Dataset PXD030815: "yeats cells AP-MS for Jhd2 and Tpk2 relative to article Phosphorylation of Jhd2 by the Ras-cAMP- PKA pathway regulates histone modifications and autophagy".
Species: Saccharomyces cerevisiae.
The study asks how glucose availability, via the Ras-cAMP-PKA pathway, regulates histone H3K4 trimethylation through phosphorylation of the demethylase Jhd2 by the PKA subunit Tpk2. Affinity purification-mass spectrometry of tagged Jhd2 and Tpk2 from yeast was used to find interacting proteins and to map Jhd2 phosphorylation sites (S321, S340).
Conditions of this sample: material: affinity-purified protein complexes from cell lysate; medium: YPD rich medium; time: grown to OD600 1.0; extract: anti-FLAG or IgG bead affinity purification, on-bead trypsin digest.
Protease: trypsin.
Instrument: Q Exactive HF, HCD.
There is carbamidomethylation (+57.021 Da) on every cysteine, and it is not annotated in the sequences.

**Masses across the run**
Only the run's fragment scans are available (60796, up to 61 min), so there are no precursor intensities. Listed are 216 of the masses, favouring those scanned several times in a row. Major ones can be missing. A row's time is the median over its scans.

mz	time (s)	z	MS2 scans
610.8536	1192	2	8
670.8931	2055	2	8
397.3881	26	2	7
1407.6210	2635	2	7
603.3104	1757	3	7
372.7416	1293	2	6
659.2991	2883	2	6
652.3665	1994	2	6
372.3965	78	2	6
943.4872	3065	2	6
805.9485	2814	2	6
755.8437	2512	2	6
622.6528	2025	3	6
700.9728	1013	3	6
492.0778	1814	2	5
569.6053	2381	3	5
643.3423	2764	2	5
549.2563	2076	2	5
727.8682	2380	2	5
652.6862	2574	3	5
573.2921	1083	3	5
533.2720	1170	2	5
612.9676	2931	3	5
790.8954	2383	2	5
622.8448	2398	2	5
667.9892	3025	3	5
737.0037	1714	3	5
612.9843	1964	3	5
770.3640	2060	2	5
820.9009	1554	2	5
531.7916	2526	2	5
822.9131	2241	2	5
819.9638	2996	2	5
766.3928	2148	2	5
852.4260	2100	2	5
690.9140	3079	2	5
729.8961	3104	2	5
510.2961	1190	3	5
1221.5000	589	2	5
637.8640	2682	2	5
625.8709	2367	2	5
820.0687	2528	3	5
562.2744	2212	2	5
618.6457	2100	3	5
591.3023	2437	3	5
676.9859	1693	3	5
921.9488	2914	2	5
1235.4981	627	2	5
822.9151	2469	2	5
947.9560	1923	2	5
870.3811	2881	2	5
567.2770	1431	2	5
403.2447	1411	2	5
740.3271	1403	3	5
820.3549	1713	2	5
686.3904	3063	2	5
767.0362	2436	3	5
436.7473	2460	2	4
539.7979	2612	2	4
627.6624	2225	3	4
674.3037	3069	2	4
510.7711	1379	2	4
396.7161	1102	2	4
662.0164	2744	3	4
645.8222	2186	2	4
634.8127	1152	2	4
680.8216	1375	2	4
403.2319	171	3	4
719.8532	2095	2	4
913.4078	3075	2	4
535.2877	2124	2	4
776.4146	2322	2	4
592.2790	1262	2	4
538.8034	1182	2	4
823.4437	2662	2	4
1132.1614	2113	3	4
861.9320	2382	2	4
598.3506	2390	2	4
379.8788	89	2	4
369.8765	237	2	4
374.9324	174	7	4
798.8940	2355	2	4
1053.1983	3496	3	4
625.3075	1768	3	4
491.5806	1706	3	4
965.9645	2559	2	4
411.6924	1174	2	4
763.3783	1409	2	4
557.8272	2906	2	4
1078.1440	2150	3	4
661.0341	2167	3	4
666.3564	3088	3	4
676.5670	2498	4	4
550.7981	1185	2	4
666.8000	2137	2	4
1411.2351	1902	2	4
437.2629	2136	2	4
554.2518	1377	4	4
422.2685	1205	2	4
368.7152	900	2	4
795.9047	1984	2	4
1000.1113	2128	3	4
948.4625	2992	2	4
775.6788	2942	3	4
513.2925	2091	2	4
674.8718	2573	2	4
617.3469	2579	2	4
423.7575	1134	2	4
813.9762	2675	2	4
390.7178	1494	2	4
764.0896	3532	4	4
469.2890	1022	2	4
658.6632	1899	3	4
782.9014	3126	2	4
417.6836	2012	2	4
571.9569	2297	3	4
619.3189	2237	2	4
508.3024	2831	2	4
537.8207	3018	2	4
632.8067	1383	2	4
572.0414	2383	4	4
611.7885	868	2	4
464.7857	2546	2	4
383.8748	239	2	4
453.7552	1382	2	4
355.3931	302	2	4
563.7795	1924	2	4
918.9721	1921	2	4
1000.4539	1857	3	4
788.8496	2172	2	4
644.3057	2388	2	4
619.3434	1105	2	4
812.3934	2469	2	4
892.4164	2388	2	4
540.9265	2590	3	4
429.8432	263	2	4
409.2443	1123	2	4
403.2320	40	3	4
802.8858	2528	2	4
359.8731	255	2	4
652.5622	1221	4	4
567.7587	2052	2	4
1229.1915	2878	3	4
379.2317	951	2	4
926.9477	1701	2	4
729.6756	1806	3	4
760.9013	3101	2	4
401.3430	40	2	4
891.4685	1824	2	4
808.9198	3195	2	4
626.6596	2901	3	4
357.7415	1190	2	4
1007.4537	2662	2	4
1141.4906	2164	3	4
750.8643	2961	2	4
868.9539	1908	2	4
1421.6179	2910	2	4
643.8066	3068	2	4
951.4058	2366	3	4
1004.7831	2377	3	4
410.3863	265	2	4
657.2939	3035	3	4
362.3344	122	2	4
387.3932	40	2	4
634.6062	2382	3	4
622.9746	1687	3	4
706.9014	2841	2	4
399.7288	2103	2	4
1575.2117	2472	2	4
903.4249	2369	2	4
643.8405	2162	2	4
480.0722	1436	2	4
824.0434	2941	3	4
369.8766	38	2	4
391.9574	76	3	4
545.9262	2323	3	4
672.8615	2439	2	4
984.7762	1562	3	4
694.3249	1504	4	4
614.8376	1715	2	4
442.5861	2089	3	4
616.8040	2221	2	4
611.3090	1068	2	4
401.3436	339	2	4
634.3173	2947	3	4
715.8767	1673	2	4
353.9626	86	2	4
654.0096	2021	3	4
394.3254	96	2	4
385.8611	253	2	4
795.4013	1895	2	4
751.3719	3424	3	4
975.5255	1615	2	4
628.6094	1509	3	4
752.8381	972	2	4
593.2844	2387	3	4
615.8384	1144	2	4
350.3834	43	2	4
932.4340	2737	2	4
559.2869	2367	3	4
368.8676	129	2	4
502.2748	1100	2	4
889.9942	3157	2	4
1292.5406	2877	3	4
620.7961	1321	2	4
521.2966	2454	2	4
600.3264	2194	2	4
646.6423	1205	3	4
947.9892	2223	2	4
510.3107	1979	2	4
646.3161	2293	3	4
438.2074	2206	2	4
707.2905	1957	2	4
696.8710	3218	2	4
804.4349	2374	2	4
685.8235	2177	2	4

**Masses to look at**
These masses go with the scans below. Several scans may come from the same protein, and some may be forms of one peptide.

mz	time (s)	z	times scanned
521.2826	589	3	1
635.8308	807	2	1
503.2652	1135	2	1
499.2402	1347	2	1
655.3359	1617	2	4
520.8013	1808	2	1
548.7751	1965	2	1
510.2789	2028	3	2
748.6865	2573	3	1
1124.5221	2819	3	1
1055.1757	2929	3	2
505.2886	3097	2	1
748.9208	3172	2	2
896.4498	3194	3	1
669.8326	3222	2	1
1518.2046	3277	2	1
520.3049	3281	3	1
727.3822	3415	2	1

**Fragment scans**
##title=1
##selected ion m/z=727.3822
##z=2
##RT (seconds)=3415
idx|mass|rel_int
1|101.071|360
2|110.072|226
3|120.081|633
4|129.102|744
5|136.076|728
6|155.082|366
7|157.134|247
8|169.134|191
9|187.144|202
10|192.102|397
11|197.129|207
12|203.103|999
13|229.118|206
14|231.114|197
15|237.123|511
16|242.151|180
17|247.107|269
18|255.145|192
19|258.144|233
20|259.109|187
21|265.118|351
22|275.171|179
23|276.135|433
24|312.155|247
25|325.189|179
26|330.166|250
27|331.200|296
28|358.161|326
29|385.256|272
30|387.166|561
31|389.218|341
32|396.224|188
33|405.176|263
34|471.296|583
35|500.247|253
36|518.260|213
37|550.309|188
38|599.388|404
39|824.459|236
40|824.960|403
Proposed peptide: YTIDELFQLKPS
Confidence in the match: 35%
Lower-ranked matches: none of these (prob. 65%)
Marked peaks: imm Q at 101.071, imm F at 120.081, imm Y at 136.076, y2 at 203.103, a2 at 237.123, b2-H2O at 247.107, b2 at 265.118, int(TID-H2O) at 312.155, int(TID) at 330.166, y3 at 331.200, int(IDE) at 358.161, int(LFQ) at 389.218, int(ELFQ) at 518.260

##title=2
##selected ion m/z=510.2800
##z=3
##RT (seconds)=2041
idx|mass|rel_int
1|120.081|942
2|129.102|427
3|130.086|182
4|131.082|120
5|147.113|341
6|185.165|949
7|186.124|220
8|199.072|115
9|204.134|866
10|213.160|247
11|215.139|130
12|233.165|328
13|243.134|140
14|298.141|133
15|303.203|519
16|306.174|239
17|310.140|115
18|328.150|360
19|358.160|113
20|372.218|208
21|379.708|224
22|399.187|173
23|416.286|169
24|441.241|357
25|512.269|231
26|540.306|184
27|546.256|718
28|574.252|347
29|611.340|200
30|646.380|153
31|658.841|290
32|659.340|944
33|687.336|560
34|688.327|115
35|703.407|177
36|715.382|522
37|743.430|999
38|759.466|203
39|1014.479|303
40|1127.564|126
Proposed peptide: VLEDMVVPTEIVGK
Confidence in the match: 75%
Lower-ranked matches: none of these (prob. 25%)
Marked peaks: y1-H2O at 129.102, y1-NH3 at 130.086, y1 at 147.113, a2 at 185.165, y2-H2O at 186.124, y2 at 204.134, b2 at 213.160, int(LE-CO) at 215.139, int(LE) at 243.134, y3 at 303.203, int(PTE-H2O) at 310.140, int(PTE) at 328.150, int(LED) at 358.160, y7++ at 372.218, y4 at 416.286, int(PTEIV) at 540.306, y6 at 646.380, y12++ at 658.841, a6 at 659.340, b6 at 687.336, y13++ at 715.382, y7 at 743.430

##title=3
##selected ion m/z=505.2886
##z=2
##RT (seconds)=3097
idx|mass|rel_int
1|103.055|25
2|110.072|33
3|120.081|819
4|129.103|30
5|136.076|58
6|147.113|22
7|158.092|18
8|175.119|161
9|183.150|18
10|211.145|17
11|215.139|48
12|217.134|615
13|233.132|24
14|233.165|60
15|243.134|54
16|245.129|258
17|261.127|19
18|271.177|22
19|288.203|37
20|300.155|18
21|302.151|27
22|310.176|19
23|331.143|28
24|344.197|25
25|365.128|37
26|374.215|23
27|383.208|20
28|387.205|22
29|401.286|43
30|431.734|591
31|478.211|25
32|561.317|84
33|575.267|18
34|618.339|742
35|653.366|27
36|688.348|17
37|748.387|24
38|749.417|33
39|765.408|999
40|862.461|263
Proposed peptide: no confident match

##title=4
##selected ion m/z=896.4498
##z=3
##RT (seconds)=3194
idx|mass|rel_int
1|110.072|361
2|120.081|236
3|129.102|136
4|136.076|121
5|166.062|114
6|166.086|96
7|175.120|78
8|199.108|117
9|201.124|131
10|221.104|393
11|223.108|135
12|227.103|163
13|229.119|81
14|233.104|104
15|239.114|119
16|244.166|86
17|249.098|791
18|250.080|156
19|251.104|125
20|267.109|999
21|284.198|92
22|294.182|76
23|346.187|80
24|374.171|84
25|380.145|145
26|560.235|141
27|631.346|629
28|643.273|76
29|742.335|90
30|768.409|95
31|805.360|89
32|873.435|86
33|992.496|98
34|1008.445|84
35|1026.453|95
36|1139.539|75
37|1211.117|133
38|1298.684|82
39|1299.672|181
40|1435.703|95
Proposed peptide: EHPEFGETVLLSEQVSHHPPVTAF
Confidence in the match: 90%
Marked peaks: imm H at 110.072, imm F at 120.081, y1 at 166.086, int(PE-CO) at 199.108, int(TV) at 201.124, int(PE) at 227.103, a2 at 239.114, b2-H2O at 249.098, b2 at 267.109, int(PPV) at 294.182, int(PEF) at 374.171, int(PEFGE) at 560.235, y6 at 631.346, y7 at 768.409, y9 at 992.496, b9-H2O at 1008.445, b9 at 1026.453, b10 at 1139.539, y22++ at 1211.117, y13 at 1435.703

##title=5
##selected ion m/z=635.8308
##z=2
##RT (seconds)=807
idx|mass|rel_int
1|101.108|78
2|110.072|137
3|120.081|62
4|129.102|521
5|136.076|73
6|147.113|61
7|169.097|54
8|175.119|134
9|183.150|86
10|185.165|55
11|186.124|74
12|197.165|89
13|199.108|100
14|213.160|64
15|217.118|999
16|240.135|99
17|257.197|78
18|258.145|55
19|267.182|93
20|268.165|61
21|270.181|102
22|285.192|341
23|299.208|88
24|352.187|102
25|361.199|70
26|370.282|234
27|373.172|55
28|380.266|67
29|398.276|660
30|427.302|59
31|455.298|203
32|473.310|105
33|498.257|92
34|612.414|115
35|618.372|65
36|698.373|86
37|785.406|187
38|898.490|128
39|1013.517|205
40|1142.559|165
Proposed peptide: KEDLSSIHWR
Confidence in the match: 99%
Marked peaks: a1 at 101.108, imm H at 110.072, y1 at 175.119, b2-H2O at 240.135, b2 at 258.145, y2 at 361.199, b3 at 373.172, y3 at 498.257, y5 at 698.373, y6 at 785.406, y7 at 898.490, y8 at 1013.517, y9 at 1142.559

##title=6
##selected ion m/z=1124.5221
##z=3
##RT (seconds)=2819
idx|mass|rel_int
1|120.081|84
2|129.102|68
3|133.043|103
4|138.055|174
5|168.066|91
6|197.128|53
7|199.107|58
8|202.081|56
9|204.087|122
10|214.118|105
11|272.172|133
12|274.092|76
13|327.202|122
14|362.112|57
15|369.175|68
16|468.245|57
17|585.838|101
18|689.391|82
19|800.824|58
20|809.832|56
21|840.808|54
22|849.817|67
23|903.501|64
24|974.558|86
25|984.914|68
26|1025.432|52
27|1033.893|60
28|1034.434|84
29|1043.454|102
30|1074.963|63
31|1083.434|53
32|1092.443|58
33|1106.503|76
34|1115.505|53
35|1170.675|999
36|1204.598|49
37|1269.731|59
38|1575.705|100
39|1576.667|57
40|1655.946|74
Proposed peptide: KKGS(ph)GEDDEEETETTPTSTVPVATIAQETLK
Confidence in the match: 25%
Lower-ranked matches: KKGSGEDDEEETETT(ph)PTSTVPVATIAQETLK (prob. 20%); none of these (prob. 55%)
These differ only in where the modification sits.
Marked peaks, taking the likeliest candidate: b2++ at 129.102, int(VP) at 197.128, int(TP) at 199.107, y11++ at 585.838, y6 at 689.391, b15-H3PO4++ at 809.832, b15-H2O++ at 849.817, y8 at 903.501, y9 at 974.558, b20-H2O++ at 1092.443, y11 at 1170.675, y12 at 1269.731, y16 at 1655.946

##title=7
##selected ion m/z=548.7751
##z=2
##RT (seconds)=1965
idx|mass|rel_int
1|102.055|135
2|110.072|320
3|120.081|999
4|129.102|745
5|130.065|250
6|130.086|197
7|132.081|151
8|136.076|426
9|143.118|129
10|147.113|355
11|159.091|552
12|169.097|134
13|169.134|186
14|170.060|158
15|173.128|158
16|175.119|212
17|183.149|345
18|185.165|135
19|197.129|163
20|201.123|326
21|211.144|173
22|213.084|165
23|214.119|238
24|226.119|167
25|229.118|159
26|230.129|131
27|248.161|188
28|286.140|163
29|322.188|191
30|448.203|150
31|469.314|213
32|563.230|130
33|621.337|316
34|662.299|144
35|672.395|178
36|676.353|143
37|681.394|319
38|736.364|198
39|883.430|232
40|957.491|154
Proposed peptide: VNFDAVEFR
Confidence in the match: 99%
Marked peaks: imm E at 102.055, imm F at 120.081, y1 at 175.119, b2 at 214.119, int(DAV) at 286.140, y2 at 322.188, y5 at 621.337, y6 at 736.364, y7 at 883.430

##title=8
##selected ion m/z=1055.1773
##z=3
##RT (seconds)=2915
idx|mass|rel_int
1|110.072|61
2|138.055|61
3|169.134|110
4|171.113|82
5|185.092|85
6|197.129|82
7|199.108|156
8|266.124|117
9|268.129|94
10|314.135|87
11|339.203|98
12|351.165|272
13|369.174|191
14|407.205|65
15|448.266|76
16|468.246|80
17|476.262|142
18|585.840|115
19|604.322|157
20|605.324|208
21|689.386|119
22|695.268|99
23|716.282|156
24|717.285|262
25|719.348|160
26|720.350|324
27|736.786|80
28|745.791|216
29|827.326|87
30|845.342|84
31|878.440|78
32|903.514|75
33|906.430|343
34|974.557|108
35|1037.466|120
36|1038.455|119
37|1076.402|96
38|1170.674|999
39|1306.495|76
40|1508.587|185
Proposed peptide: KGSGEDDEEETETTPTSTVPVATIAQETLK
Confidence in the match: 60%
Lower-ranked matches: none of these (prob. 40%)
Marked peaks: y11++ at 585.840, y6 at 689.386, b13-H2O++ at 695.268, b14-H2O++ at 745.791, b16-NH3++ at 845.342, y8 at 903.514, y9 at 974.557, b10 at 1076.402, y11 at 1170.674, b12 at 1306.495, b14 at 1508.587

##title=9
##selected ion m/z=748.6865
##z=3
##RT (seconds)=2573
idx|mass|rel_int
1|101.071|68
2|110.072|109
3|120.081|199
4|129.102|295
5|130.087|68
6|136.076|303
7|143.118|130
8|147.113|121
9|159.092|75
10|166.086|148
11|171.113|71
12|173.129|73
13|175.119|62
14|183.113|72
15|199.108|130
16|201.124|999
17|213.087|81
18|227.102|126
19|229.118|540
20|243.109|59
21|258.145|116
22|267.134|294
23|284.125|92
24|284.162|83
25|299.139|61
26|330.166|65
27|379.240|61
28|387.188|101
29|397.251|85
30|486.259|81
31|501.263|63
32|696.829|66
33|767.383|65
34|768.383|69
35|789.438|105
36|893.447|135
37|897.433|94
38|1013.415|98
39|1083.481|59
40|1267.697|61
Proposed peptide: DLDDPDAEKNDNLSLEEALK
Confidence in the match: 60%
Lower-ranked matches: none of these (prob. 40%)
Marked peaks: y1-H2O at 129.102, y1-NH3 at 130.087, y1 at 147.113, a2 at 201.124, b2 at 229.118, int(PDA) at 284.125, int(SLE) at 330.166, y7 at 789.438, y16++ at 893.447

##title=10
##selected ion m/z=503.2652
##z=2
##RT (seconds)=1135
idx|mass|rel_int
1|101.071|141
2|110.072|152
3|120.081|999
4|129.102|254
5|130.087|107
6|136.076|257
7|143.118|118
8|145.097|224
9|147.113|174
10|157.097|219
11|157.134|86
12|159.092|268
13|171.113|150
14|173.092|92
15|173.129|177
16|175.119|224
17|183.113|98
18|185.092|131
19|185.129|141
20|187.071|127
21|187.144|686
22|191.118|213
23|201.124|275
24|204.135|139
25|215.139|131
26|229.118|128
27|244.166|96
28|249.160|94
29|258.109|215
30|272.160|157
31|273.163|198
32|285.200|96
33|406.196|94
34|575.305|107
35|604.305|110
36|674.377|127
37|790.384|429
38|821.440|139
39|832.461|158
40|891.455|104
Proposed peptide: SPFVELEGK
Confidence in the match: 90%
Marked peaks: imm F at 120.081, y1-H2O at 129.102, y1-NH3 at 130.087, y1 at 147.113, a2 at 157.097, b2 at 185.092, y2 at 204.135, y5 at 575.305, y6 at 674.377, y7 at 821.440

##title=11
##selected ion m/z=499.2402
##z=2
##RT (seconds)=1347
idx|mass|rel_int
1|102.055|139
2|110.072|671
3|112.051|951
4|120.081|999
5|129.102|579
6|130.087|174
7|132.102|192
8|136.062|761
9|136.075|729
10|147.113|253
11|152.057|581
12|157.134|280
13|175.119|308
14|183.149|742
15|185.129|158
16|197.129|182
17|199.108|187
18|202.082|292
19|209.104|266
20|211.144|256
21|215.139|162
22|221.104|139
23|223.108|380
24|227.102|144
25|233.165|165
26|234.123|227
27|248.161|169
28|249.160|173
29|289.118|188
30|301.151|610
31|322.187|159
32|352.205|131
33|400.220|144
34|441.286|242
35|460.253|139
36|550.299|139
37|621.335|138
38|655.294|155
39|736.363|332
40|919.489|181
Compared with scan 7, this peptide measures about 99.07 Da lighter. The peaks in common include scan 7's y1, y2, y5 and y6.
Proposed peptide: NFDAVEFR
Confidence in the match: 85%
Lower-ranked matches: none of these (prob. 15%)
Marked peaks: imm E at 102.055, imm F at 120.081, y1 at 175.119, a2 at 234.123, y2 at 322.187, y4 at 550.299, y5 at 621.335, y6 at 736.363

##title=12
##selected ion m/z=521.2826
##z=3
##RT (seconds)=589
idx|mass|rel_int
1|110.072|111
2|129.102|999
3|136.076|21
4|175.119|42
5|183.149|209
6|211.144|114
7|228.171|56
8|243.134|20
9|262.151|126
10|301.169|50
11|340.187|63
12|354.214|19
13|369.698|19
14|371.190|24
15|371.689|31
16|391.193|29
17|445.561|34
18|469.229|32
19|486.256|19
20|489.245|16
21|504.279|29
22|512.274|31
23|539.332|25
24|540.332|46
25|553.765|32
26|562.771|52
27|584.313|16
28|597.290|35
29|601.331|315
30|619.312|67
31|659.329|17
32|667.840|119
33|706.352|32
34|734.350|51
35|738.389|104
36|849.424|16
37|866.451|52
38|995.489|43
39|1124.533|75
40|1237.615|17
Proposed peptide: VKPLEEQHPLESR
Confidence in the match: 98%
Marked peaks: imm H at 110.072, y1 at 175.119, b2-NH3 at 211.144, b2 at 228.171, int(LE) at 243.134, y2 at 262.151, y5++ at 301.169, b6-NH3++ at 340.187, y6++ at 369.698, y3 at 391.193, y11+++ at 445.561, int(PLEE) at 469.229, y8-H2O++ at 489.245, y4 at 504.279, y9-H2O++ at 553.765, y9++ at 562.771, int(PLEEQ) at 597.290, y5 at 601.331, y10++ at 619.312, y11-NH3++ at 659.329, y11++ at 667.840, int(PLEEQH) at 734.350, y6 at 738.389, y7-NH3 at 849.424, y7 at 866.451, y8 at 995.489, y9 at 1124.533, y10 at 1237.615

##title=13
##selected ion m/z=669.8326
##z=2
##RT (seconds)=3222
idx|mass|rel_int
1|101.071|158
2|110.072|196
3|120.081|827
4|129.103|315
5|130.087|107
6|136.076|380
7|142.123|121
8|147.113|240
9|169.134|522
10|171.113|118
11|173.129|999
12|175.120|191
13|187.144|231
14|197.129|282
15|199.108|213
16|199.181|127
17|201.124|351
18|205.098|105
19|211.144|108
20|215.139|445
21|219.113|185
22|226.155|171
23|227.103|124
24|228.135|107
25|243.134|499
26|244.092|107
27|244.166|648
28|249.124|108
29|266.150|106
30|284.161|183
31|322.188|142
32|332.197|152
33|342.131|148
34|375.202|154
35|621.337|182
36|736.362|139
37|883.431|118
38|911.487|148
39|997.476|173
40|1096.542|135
Against scan 7, the neutral mass is about 242.12 Da heavier. Recurring here: scan 7's y1, y2, y5, y6 and y7.
Proposed peptide: LEVNFDAVEFR
Confidence in the match: 90%
Marked peaks: imm F at 120.081, y1 at 175.120, a2 at 215.139, b2 at 243.134, y2 at 322.188, y5 at 621.337, y6 at 736.362, y7 at 883.431, y8 at 997.476, y9 at 1096.542

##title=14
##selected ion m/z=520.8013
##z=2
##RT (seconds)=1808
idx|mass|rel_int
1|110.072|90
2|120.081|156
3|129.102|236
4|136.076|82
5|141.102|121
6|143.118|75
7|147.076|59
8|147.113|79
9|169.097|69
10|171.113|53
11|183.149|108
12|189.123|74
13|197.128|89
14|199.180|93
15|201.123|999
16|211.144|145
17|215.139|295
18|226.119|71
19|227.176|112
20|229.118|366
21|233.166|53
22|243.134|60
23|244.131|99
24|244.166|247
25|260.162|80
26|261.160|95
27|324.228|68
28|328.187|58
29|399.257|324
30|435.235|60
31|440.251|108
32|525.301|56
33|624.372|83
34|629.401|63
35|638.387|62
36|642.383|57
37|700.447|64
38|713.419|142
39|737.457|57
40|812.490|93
Proposed peptide: DIVADKPILG
Confidence in the match: 99%
Marked peaks: y2-H2O at 171.113, int(PI-CO) at 183.149, y2 at 189.123, int(IL-CO) at 199.180, a2 at 201.123, int(PI) at 211.144, int(IL) at 227.176, b2 at 229.118, int(DK) at 244.131, int(PIL) at 324.228, b3 at 328.187, y4 at 399.257, y6-H2O at 624.372, y6 at 642.383, y7 at 713.419, y8 at 812.490

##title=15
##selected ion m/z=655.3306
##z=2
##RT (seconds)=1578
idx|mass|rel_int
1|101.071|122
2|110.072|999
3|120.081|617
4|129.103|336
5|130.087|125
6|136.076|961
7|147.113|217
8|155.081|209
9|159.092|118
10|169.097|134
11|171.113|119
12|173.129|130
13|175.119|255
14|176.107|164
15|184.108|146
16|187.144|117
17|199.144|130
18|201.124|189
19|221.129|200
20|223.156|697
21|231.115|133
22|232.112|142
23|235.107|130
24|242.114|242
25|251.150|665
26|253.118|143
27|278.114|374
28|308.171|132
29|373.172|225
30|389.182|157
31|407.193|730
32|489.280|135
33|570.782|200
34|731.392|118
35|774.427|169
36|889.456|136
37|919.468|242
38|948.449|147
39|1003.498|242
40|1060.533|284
Proposed peptide: YNISTGASIMPR
Confidence in the match: 90%
Marked peaks: imm Y at 136.076, y1 at 175.119, b2 at 278.114, y7 at 731.392, b9-H2O at 889.456, y9 at 919.468

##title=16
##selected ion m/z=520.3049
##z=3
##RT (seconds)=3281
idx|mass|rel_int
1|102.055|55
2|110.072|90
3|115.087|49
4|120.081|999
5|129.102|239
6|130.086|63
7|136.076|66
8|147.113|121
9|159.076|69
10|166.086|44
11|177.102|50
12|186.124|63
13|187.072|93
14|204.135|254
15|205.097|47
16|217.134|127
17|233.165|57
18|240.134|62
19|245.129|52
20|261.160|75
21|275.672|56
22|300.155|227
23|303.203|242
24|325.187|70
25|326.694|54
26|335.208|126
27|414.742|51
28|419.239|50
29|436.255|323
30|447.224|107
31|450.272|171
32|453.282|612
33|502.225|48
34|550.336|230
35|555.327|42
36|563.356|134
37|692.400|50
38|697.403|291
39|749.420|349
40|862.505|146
Proposed peptide: KPLNPFLGELFVGK
Confidence in the match: 99%
Marked peaks: imm E at 102.055, imm F at 120.081, y1-H2O at 129.102, y1-NH3 at 130.086, y1 at 147.113, int(GE-CO) at 159.076, y2-H2O at 186.124, int(GE) at 187.072, y2 at 204.135, int(PF-CO) at 217.134, int(FL-CO) at 233.165, int(PF) at 245.129, int(FL) at 261.160, b5++ at 275.672, int(LGE) at 300.155, y3 at 303.203, int(PLN) at 325.187, b4-NH3 at 436.255, int(FLGE) at 447.224, y4 at 450.272, b4 at 453.282, b5 at 550.336, b10++ at 555.327, y5 at 563.356, y6 at 692.400, b6 at 697.403, y7 at 749.420, y8 at 862.505

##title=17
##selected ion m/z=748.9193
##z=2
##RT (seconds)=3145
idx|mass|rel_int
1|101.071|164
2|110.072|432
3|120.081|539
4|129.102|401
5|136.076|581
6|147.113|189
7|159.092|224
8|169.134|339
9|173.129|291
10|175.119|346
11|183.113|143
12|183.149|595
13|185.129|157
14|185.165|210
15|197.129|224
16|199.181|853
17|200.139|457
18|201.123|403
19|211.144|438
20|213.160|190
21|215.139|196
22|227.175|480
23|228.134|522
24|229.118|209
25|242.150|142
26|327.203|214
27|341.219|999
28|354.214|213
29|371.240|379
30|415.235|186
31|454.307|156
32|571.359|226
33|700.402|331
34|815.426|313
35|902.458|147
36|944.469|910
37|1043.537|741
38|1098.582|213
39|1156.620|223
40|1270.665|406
Proposed peptide: LINLVEDESLPVR
Confidence in the match: 99%
Marked peaks: int(PV-CO) at 169.134, int(SL-CO) at 173.129, y1 at 175.119, int(SL-H2O) at 183.113, int(LP-CO) at 183.149, int(LV-CO) at 185.165, int(PV) at 197.129, a2 at 199.181, int(IN-CO) at 200.139, int(SL) at 201.123, int(LP) at 211.144, int(LV) at 213.160, b2 at 227.175, int(IN) at 228.134, int(VE) at 229.118, int(NLV) at 327.203, b3 at 341.219, y3-NH3 at 354.214, y3 at 371.240, b4 at 454.307, y5 at 571.359, y6 at 700.402, y7 at 815.426, y8 at 944.469, y9 at 1043.537, y10 at 1156.620, y11 at 1270.665

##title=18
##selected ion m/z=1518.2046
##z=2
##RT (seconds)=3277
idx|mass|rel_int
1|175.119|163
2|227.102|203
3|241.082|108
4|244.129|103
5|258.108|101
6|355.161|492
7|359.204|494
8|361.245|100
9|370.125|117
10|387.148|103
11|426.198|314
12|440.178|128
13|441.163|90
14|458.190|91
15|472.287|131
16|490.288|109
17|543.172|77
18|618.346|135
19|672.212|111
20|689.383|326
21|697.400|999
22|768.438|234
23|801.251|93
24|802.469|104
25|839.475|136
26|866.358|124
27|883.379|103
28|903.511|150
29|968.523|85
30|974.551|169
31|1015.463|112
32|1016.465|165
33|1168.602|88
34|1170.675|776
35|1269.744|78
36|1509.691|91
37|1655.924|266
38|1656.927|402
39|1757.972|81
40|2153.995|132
Proposed peptide: GSGEDDEEETETTPTSTVPVATIAQETLK
Confidence in the match: 90%
Marked peaks: y3 at 361.245, y4 at 490.288, b6-H2O at 543.172, y5 at 618.346, b7-H2O at 672.212, y6 at 689.383, b8-H2O at 801.251, y7 at 802.469, y8 at 903.511, y9 at 974.551, y11 at 1170.675, y12 at 1269.744, precursor-NH3++ at 1509.691, y16 at 1655.924, y16 isotope at 1656.927

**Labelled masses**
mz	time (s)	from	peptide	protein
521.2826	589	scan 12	VKPLEEQHPLESR	KES1 (or a close relative)
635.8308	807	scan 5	KEDLSSIHWR	KES1
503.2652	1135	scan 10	SPFVELEGK	KES1
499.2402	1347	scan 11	NFDAVEFR	CAF20
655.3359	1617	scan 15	YNISTGASIMPR	PDS5
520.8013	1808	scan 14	DIVADKPILG	CAF20
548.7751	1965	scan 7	VNFDAVEFR	CAF20
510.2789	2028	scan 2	VLEDMVVPTEIVGK (uncertain)	-
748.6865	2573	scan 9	DLDDPDAEKNDNLSLEEALK (uncertain)	PDS5, if the peptide is right
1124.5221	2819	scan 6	KKGS(ph)GEDDEEETETTPTSTVPVATIAQETLK (only a guess)	CAF20, if the peptide is right
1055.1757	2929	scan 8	KGSGEDDEEETETTPTSTVPVATIAQETLK (uncertain)	CAF20, if the peptide is right
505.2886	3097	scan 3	unassigned	-
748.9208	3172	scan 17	LINLVEDESLPVR	PDS5
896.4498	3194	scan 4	EHPEFGETVLLSEQVSHHPPVTAF	KES1
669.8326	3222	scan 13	LEVNFDAVEFR	CAF20
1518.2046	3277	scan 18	GSGEDDEEETETTPTSTVPVATIAQETLK	CAF20
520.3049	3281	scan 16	KPLNPFLGELFVGK	KES1
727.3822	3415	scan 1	YTIDELFQLKPS (only a guess)	CAF20, if the peptide is right

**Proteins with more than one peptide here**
- Scans 4, 5, 10, 12 and 16: 5 peptides of Oxysterol-binding protein homolog 4 (KES1, P35844). These scans cover residues 109-122, 127-150, 210-218, 302-314 and 411-420 of its 434 residues. 1 of the peptides could also come from a close relative.
- Scans 7, 11, 13, 14 and 18: 5 peptides of Cap-associated protein CAF20 (CAF20, P12962). These scans cover residues 18-28, 90-118 and 136-145 of its 161 residues. Scans 1, 6 and 8 may belong here too.
- Scans 15 and 17: 2 peptides of Sister chromatid cohesion protein PDS5 (PDS5, Q04264). These scans cover residues 616-627 and 945-957 of its 1277 residues. Scan 9 may belong here too.